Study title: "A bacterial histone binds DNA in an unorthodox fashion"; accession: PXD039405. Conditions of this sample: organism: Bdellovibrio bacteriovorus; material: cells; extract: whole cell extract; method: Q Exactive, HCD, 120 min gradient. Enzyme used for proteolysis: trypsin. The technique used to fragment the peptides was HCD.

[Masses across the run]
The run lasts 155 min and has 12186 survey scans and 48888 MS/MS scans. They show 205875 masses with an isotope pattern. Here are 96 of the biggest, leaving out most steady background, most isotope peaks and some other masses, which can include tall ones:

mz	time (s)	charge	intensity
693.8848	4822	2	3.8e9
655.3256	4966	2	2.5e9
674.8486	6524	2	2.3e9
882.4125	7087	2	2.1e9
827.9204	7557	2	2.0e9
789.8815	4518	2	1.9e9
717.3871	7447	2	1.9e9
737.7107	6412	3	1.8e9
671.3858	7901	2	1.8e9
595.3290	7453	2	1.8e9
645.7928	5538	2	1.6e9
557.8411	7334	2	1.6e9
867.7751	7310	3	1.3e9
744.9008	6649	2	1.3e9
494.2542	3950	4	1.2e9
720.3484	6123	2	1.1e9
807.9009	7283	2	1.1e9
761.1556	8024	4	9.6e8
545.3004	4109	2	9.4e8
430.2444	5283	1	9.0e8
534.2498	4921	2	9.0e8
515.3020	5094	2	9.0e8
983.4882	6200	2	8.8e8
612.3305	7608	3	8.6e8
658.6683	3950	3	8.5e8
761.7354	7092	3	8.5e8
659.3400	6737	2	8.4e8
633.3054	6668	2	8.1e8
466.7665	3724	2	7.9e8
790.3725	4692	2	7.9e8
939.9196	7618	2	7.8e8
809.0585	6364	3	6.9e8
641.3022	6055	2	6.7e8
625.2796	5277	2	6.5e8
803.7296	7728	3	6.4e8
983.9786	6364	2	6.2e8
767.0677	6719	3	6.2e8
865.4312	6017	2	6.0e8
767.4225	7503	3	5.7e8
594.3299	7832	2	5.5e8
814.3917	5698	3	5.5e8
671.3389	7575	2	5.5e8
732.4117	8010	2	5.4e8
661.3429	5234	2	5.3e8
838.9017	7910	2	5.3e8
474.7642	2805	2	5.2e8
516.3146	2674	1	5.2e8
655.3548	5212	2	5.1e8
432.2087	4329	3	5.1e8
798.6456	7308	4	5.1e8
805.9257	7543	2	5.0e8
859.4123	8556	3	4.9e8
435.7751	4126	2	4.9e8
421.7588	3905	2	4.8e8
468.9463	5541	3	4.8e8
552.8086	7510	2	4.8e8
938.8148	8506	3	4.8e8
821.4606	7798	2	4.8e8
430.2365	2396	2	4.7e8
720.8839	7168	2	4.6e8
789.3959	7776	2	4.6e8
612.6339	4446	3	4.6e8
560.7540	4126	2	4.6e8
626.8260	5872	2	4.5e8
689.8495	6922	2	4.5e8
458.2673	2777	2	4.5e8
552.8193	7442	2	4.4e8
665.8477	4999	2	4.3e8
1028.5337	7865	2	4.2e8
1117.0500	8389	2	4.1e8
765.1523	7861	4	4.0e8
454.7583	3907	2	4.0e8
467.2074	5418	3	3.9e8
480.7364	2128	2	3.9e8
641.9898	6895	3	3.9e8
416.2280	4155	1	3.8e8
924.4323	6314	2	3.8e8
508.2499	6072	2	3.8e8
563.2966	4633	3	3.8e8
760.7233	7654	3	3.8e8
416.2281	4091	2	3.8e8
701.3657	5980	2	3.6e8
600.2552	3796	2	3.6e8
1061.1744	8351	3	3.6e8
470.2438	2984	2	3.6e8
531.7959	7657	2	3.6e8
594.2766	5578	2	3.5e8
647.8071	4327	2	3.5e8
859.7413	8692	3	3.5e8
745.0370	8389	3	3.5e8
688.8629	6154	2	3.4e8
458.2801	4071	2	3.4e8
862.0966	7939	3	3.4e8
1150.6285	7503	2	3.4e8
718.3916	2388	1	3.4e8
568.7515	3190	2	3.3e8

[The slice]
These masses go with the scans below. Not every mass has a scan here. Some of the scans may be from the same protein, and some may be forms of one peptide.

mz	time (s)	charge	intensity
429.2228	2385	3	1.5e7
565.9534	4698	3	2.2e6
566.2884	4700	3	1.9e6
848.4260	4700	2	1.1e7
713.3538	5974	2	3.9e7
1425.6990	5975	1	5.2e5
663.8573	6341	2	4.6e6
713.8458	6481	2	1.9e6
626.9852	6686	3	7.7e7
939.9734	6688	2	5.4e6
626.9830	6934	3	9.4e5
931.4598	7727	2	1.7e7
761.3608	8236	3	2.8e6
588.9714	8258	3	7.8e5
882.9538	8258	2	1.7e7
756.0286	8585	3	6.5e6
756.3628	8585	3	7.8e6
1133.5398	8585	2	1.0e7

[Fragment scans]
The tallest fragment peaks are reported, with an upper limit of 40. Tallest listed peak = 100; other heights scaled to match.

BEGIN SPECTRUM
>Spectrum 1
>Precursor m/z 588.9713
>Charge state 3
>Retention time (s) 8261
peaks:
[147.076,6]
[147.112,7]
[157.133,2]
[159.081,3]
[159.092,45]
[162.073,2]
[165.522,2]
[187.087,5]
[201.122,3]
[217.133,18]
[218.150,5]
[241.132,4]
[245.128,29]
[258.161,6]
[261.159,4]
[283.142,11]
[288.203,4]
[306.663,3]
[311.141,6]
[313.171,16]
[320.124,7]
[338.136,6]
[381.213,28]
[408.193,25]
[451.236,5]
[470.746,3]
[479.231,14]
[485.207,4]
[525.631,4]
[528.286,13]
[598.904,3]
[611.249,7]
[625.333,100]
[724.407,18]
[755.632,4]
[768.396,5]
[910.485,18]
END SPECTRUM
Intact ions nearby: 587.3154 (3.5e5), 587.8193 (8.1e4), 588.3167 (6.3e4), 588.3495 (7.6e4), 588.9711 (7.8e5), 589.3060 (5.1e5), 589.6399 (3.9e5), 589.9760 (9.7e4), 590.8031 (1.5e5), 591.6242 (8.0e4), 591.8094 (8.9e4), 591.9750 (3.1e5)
What each peak is: 147.076 (a2), 147.112 (y1), 159.092 (immonium W), 201.122 (y2-NH3), 217.133 (int. PF-CO), 218.150 (y2), 245.128 (int. PF), 261.159 (int. FL), 283.142 (int. YF-CO), 311.141 (int. YF), 313.171 (y5++), 320.124 (b3-H2O), 338.136 (b3), 381.213 (y3), 408.193 (int. PFY), 479.231 (int. PFYA), 485.207 (b4), 528.286 (y4), 625.333 (y5), 724.407 (y6), 910.485 (y7)
Sequence: SSYFLSGIWVPFYAK
Conf.: 99%

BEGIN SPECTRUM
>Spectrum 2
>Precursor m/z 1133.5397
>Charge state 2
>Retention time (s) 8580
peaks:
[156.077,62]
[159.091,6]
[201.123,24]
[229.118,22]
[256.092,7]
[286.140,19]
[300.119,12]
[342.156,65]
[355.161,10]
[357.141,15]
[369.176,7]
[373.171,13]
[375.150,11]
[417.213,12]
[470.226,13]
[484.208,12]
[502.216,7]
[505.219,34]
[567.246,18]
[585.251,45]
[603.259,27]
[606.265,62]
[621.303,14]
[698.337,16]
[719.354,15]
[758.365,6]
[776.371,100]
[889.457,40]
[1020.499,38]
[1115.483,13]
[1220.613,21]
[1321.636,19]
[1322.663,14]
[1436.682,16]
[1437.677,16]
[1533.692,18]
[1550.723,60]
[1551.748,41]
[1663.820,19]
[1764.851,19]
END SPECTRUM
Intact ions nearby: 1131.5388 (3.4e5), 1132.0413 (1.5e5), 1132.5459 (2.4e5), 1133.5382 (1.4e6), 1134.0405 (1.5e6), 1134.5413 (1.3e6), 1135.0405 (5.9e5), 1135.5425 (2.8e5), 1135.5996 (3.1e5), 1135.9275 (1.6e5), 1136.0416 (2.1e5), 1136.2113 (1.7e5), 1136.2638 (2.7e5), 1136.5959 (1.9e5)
What each peak is: 156.077 (y1), 159.091 (immonium W), 201.123 (a2), 229.118 (b2), 286.140 (b3), 342.156 (y2), 355.161 (b4-H2O), 373.171 (b4), 375.150 (int. GSET), 484.208 (b5-H2O), 502.216 (b5), 505.219 (y3), 585.251 (b6-H2O), 603.259 (b6), 606.265 (y4), 698.337 (b7-H2O), 719.354 (y5), 758.365 (y6-H2O), 776.371 (y6), 889.457 (y7), 1020.499 (y8), 1115.483 (b11-H2O), 1220.613 (y10), 1436.682 (y12), 1437.677 (y12 13C), 1533.692 (y13-NH3), 1550.723 (y13), 1663.820 (y14), 1764.851 (y15)
Sequence: DLGSETINDTSLMIGITYWH
Conf.: 90%
Not ruled out: DLGSETINDTSLMIGLTYWH (10%)

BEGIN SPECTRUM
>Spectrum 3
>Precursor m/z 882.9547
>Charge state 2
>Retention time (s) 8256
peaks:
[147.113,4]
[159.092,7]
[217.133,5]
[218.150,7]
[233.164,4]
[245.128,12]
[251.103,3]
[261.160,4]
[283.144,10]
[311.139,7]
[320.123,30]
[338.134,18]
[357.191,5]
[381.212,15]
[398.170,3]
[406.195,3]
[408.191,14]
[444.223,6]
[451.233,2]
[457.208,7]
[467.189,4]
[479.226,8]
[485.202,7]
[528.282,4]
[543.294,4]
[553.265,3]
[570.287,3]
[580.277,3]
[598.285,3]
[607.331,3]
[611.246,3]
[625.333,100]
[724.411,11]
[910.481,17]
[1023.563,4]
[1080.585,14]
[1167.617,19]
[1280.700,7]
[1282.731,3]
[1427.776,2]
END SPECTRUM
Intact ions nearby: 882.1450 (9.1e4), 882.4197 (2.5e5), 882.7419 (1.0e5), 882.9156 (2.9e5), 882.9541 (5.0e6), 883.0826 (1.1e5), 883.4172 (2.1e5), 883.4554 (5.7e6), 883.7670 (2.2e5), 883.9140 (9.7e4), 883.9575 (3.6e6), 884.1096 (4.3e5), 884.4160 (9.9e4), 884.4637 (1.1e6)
Same neutral mass as scan 1, at another charge and at about the same time. Recurring here: scan 1's b3, b4, y1, y2, y3, y4, y5 and y7.
What each peak is: 147.113 (y1), 159.092 (immonium W), 217.133 (int. PF-CO), 218.150 (y2), 233.164 (int. FL-CO), 245.128 (int. PF), 251.103 (int. SY), 261.160 (int. FL), 283.144 (int. YF-CO), 311.139 (int. YF), 320.123 (b3-H2O), 338.134 (b3), 357.191 (int. GIW), 381.212 (y3), 398.170 (int. SYF), 408.191 (int. PFY), 444.223 (int. SGIW), 457.208 (a4), 467.189 (b4-H2O), 479.226 (int. PFYA), 485.202 (b4), 528.282 (y4), 570.287 (a5), 580.277 (b5-H2O), 598.285 (b5), 625.333 (y5), 910.481 (y7), 1023.563 (y8), 1080.585 (y9), 1167.617 (y10), 1280.700 (y11), 1427.776 (y12)
Sequence: SSYFLSGIWVPFYAK
Conf.: 99%

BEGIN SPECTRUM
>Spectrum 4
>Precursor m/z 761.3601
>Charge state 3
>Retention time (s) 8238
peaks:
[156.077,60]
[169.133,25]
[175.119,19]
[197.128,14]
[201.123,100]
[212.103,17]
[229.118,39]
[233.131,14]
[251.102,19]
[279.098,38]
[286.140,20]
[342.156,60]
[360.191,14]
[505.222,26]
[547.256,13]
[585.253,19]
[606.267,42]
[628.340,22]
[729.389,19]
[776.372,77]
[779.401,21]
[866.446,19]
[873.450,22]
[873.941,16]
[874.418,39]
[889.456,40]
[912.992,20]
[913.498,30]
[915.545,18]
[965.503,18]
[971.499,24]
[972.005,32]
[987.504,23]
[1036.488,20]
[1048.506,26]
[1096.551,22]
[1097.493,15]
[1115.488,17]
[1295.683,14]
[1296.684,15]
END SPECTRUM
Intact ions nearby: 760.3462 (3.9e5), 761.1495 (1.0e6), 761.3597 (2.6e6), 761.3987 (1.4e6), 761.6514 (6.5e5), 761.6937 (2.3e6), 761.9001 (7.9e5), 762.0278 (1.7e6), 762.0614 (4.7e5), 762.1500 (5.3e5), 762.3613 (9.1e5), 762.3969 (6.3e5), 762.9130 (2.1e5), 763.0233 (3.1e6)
Relative to scan 2, the neutral mass is about 15.99 Da heavier. The peaks in common include that scan's b2, b3, y1, y2, y3, y4, y6 and y7. Moved by the same mass: scan 2's y8 to 1036.488.
What each peak is: 156.077 (y1), 201.123 (a2), 229.118 (b2), 286.140 (b3), 342.156 (y2), 505.222 (y3), 585.253 (b6-H2O), 606.267 (y4), 776.372 (y6), 889.456 (y7), 1036.488 (y8), 1115.488 (b11-H2O)
Sequence: DLGSETINDTSLM(+15.99)IGITYWH
Conf.: 80%
Not ruled out: DLGSETINDTSLM(+15.99)IGLTYWH (10%)

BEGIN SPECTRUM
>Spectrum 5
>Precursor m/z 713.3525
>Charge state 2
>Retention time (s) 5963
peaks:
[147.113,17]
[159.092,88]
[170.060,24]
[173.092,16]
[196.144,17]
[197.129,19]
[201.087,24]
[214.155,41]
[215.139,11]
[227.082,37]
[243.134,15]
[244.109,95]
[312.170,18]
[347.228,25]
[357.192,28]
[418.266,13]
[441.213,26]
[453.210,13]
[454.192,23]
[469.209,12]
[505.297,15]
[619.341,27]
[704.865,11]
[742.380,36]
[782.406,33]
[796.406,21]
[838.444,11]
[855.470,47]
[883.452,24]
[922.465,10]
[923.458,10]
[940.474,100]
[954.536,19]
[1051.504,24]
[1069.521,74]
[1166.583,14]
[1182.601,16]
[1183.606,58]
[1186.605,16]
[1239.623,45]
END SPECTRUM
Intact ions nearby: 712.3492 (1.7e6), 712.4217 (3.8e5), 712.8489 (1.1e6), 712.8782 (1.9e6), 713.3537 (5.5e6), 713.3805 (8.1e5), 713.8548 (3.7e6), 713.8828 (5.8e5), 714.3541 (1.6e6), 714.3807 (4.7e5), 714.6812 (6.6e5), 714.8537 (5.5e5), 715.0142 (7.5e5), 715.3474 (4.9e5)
What each peak is: 147.113 (y1), 159.092 (immonium W), 215.139 (int. LE-CO), 243.134 (int. LE), 244.109 (b2), 347.228 (y3), 357.192 (b3), 418.266 (y4), 505.297 (y5), 619.341 (y6), 782.406 (y7), 883.452 (y8), 922.465 (y9-H2O), 940.474 (y9), 1051.504 (y10-H2O), 1069.521 (y10), 1182.601 (y11), 1239.623 (y12)
Sequence: WGLEGTYNSASLK
Conf.: 99%

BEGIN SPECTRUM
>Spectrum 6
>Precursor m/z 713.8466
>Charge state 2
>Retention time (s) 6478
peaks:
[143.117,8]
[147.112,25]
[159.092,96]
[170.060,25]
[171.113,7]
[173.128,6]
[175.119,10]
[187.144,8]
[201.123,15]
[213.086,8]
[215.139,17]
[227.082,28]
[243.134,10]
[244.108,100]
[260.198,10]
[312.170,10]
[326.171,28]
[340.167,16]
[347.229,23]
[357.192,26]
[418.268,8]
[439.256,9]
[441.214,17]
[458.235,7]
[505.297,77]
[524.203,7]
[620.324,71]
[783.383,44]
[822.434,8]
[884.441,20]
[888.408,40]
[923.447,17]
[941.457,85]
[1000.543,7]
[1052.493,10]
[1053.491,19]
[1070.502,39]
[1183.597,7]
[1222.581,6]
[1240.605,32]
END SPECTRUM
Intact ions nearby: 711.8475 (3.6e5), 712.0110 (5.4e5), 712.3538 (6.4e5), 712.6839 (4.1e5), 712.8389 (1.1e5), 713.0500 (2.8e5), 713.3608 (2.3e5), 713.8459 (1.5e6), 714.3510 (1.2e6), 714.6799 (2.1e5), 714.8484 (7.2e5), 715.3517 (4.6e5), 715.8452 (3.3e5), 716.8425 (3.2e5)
Against scan 5, the neutral mass is about 0.99 Da heavier. The peaks in common include that scan's b2, b3, y1, y3, y4 and y5. Shifted by that mass: scan 5's y6 to 620.324, y7 to 783.383, y8 to 884.441, y9 to 941.457, y10 to 1070.502.
What each peak is: 143.117 (int. GL-CO), 147.112 (y1), 159.092 (immonium W), 171.113 (int. GL), 173.128 (int. SL-CO), 201.123 (int. SL), 215.139 (int. LE-CO), 243.134 (int. LE), 244.108 (b2), 260.198 (y2), 347.229 (y3), 357.192 (b3), 418.268 (y4), 505.297 (y5), 620.324 (y6), 783.383 (y7), 884.441 (y8), 923.447 (y9-H2O), 941.457 (y9), 1052.493 (y10-H2O), 1070.502 (y10), 1183.597 (y11), 1240.605 (y12)
Sequence: WGLEGTYN(+0.98)SASLK
Conf.: 99%

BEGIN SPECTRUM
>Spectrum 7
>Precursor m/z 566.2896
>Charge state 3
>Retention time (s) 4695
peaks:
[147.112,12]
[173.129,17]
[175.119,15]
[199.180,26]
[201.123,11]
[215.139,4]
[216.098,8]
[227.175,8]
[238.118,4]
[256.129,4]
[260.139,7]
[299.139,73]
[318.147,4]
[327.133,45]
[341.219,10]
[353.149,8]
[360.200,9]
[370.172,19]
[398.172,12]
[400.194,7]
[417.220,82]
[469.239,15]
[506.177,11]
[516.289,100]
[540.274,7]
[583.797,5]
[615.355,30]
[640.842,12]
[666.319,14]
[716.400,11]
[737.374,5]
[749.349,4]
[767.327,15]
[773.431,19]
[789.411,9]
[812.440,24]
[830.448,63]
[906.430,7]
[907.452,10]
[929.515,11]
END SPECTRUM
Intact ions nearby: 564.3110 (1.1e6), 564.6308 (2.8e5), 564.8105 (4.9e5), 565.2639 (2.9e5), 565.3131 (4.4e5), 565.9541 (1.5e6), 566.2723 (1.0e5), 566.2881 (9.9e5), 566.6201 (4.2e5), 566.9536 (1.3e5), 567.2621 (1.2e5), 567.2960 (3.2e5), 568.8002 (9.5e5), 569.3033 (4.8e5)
What each peak is: 173.129 (int. TV-CO), 175.119 (y1), 201.123 (int. TV), 216.098 (int. TN), 238.118 (int. PGT-H2O), 256.129 (int. PGT), 299.139 (a2), 327.133 (b2), 360.200 (y3), 370.172 (a3), 398.172 (b3), 400.194 (y4-NH3), 417.220 (y4), 469.239 (int. PGTNV), 516.289 (y5), 615.355 (y6), 640.842 (y14-H2O++), 716.400 (y7), 767.327 (b7), 773.431 (y8), 812.440 (y9-H2O), 830.448 (y9), 929.515 (y10)
Sequence: YYAPGTNVGGTVVGGQR via the M+1 peak
Conf.: 99%

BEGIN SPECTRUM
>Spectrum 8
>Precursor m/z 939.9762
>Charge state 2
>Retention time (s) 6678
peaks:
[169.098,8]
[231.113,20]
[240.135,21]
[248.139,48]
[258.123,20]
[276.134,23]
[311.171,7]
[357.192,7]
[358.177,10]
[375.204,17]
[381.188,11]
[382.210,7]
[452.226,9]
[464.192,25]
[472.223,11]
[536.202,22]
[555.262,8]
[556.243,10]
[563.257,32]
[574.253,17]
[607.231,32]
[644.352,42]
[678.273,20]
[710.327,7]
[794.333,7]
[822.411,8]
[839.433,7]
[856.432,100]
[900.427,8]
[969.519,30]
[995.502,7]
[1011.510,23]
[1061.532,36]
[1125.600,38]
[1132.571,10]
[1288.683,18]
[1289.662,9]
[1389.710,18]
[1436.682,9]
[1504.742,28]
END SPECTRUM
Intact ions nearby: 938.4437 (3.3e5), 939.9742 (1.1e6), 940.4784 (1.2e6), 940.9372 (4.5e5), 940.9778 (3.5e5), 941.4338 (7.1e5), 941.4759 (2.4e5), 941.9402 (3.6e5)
What each peak is: 248.139 (a2), 258.123 (b2-H2O), 276.134 (b2), 357.192 (b3-H2O), 358.177 (b3-NH3), 375.204 (b3), 464.192 (int. PDHN), 472.223 (b4-H2O), 563.257 (int. PDHNV), 574.253 (b5-NH3), 644.352 (y5), 710.327 (int. PDHNVF), 794.333 (b7-NH3), 856.432 (y7), 969.519 (y8), 1125.600 (y10), 1288.683 (y11), 1389.710 (y12), 1504.742 (y13)
Sequence: QFVDTYGVIPDHNVFK
Conf.: 99%

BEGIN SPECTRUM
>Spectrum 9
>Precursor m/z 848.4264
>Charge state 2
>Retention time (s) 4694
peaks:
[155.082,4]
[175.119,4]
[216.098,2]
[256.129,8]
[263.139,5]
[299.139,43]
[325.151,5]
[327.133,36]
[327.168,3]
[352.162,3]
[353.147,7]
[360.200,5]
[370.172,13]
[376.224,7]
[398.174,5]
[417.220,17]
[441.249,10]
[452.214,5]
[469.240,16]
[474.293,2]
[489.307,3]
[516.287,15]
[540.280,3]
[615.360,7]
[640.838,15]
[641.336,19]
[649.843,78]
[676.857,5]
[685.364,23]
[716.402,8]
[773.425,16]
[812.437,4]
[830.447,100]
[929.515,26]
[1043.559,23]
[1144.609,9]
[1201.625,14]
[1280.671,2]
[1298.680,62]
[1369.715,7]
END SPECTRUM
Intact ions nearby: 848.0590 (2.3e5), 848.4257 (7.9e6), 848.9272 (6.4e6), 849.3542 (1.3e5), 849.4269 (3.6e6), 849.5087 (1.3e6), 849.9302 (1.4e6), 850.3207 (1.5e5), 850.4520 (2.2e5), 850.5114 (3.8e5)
What each peak is: 155.082 (int. PG), 175.119 (y1), 216.098 (int. TN), 256.129 (int. PGT), 299.139 (a2), 327.133 (b2), 327.168 (int. APGT), 360.200 (y3), 370.172 (a3), 398.174 (b3), 417.220 (y4), 469.240 (int. PGTNV), 516.287 (y5), 615.360 (y6), 640.838 (y14-H2O++), 641.336 (y14-NH3++), 649.843 (y14++), 685.364 (y15++), 716.402 (y7), 773.425 (y8), 812.437 (y9-H2O), 830.447 (y9), 929.515 (y10), 1043.559 (y11), 1144.609 (y12), 1201.625 (y13), 1280.671 (y14-H2O), 1298.680 (y14), 1369.715 (y15)
Sequence: YYAPGTNVGGTVVGGQR
Conf.: 99%

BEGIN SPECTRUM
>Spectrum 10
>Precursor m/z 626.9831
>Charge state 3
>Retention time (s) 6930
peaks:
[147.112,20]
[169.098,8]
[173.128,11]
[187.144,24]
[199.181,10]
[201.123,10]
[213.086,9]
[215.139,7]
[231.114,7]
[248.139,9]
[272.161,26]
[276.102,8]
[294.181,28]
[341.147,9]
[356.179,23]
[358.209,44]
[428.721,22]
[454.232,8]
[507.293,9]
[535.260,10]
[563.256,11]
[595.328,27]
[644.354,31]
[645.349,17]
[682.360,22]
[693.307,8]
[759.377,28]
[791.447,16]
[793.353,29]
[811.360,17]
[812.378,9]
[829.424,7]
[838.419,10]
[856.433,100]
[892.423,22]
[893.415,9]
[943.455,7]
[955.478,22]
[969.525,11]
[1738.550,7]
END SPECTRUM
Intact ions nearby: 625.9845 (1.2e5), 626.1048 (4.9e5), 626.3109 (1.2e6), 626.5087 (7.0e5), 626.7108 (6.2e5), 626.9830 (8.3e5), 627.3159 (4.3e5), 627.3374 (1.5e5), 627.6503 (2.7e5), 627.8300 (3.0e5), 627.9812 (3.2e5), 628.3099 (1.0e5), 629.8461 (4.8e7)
The same neutral mass as scan 8, at another charge, but 4 min later. The peaks in common include that scan's y5, y7 and y8.
What each peak is: 147.112 (y1), 213.086 (int. PD), 248.139 (a2), 294.181 (y2), 428.721 (y7++), 507.293 (y4), 563.256 (int. PDHNV), 644.354 (y5), 759.377 (y6), 793.353 (b7-H2O), 811.360 (b7), 838.419 (y7-H2O), 856.433 (y7), 892.423 (b8-H2O), 893.415 (b8-NH3), 969.525 (y8)
Sequence: QFVDTYGVIPDHNVFK
Conf.: 99%

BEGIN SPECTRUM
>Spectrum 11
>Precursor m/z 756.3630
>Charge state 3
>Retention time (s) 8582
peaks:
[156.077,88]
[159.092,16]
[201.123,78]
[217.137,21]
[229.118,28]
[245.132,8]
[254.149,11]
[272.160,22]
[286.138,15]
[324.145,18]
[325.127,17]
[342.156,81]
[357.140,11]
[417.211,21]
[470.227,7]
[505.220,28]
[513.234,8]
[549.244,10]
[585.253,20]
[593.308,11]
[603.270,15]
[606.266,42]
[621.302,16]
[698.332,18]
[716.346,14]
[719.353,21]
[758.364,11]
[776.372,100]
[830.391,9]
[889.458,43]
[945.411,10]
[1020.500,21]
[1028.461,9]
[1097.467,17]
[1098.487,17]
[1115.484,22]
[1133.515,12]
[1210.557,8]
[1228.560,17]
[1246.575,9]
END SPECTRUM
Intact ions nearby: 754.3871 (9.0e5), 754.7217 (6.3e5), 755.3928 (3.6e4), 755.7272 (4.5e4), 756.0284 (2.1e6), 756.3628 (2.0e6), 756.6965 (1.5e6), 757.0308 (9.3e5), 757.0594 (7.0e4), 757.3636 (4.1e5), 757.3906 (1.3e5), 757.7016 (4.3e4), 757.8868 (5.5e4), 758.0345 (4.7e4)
What each peak is: 156.077 (y1), 159.092 (immonium W), 201.123 (a2), 217.137 (int. LM-CO), 229.118 (b2), 245.132 (int. LM), 254.149 (int. GIT-H2O), 272.160 (int. GIT), 286.138 (b3), 324.145 (y2-H2O), 342.156 (y2), 505.220 (y3), 585.253 (b6-H2O), 603.270 (b6), 606.266 (y4), 698.332 (b7-H2O), 716.346 (b7), 719.353 (y5), 758.364 (y6-H2O), 776.372 (y6), 830.391 (b8), 889.458 (y7), 945.411 (b9), 1020.500 (y8), 1028.461 (b10-H2O), 1115.484 (b11-H2O), 1228.560 (b12-H2O), 1246.575 (b12)
Sequence: DLGSETINDTSLMIGITYWH via the M+1 peak
Conf.: 95%

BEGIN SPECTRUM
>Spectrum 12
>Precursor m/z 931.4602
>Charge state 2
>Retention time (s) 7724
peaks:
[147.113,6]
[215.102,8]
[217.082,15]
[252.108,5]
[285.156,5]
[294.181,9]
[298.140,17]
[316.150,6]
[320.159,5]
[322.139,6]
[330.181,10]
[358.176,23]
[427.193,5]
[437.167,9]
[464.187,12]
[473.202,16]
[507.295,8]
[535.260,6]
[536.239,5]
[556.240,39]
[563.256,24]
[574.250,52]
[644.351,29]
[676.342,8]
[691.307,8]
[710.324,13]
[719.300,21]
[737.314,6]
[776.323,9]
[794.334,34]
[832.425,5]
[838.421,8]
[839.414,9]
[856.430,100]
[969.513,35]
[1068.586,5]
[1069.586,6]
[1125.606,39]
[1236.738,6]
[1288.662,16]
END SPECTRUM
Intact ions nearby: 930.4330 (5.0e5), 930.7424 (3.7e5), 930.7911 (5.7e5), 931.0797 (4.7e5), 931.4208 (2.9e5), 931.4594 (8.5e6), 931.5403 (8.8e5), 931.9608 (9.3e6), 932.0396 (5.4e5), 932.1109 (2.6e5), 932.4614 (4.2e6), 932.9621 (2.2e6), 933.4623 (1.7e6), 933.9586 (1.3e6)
Against scan 10, the neutral mass is about 17.02 Da lighter. Shared peaks include that scan's y1, y2, y4, y5, y7 and y8. Moved by the same mass: that scan's b7 to 794.334.
What each peak is: 147.113 (y1), 215.102 (int. VD), 217.082 (int. DT), 252.108 (int. HN), 294.181 (y2), 298.140 (int. VDT-H2O), 316.150 (int. VDT), 320.159 (int. YGV), 322.139 (int. TYG), 330.181 (a3), 358.176 (b3), 437.167 (int. DTYG), 464.187 (int. PDHN), 473.202 (b4), 507.295 (y4), 556.240 (b5-H2O), 563.256 (int. PDHNV), 574.250 (b5), 644.351 (y5), 710.324 (int. PDHNVF), 719.300 (b6-H2O), 737.314 (b6), 776.323 (b7-H2O), 794.334 (b7), 838.421 (y7-H2O), 856.430 (y7), 969.513 (y8), 1068.586 (y9), 1069.586 (y9 13C), 1125.606 (y10), 1288.662 (y11)
Sequence: (-17.03)-QFVDTYGVIPDHNVFK
Conf.: 99%

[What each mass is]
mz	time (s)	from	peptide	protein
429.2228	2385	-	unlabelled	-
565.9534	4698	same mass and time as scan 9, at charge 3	YYAPGTNVGGTVVGGQR	Outer membrane protein beta-barrel domain-containing protein (Q6MMZ4)
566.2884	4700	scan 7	YYAPGTNVGGTVVGGQR via the M+1 peak	Outer membrane protein beta-barrel domain-containing protein (Q6MMZ4)
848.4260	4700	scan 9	YYAPGTNVGGTVVGGQR	Outer membrane protein beta-barrel domain-containing protein (Q6MMZ4)
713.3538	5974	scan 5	WGLEGTYNSASLK	Outer membrane protein beta-barrel domain-containing protein (Q6MMZ4)
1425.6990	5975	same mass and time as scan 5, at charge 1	WGLEGTYNSASLK	Outer membrane protein beta-barrel domain-containing protein (Q6MMZ4)
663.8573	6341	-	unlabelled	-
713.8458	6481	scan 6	WGLEGTYN(+0.98)SASLK	Outer membrane protein beta-barrel domain-containing protein (Q6MMZ4)
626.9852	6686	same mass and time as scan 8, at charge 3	QFVDTYGVIPDHNVFK	Outer membrane protein beta-barrel domain-containing protein (Q6MMZ4)
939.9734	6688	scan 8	QFVDTYGVIPDHNVFK	Outer membrane protein beta-barrel domain-containing protein (Q6MMZ4)
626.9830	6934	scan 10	QFVDTYGVIPDHNVFK	Outer membrane protein beta-barrel domain-containing protein (Q6MMZ4)
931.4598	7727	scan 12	(-17.03)-QFVDTYGVIPDHNVFK	Outer membrane protein beta-barrel domain-containing protein (Q6MMZ4)
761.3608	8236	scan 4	DLGSETINDTSLM(+15.99)IGITYWH (I or L uncertain)	Outer membrane protein beta-barrel domain-containing protein (Q6MMZ4)
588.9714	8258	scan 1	SSYFLSGIWVPFYAK	Outer membrane protein beta-barrel domain-containing protein (Q6MMZ4)
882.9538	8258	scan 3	SSYFLSGIWVPFYAK	Outer membrane protein beta-barrel domain-containing protein (Q6MMZ4)
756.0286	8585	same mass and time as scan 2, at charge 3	DLGSETINDTSLMIGITYWH	Outer membrane protein beta-barrel domain-containing protein (Q6MMZ4)
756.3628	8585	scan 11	DLGSETINDTSLMIGITYWH via the M+1 peak	Outer membrane protein beta-barrel domain-containing protein (Q6MMZ4)
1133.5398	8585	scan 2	DLGSETINDTSLMIGITYWH	Outer membrane protein beta-barrel domain-containing protein (Q6MMZ4)

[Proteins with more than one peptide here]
- Scans 1, 2, 3, 4, 5, 6, 7, 8, 9, 10, 11 and 12: 5 peptides of Outer membrane protein beta-barrel domain-containing protein (Bd1475, Q6MMZ4). These scans cover residues 97-109, 116-146 and 218-254 of its 254 residues.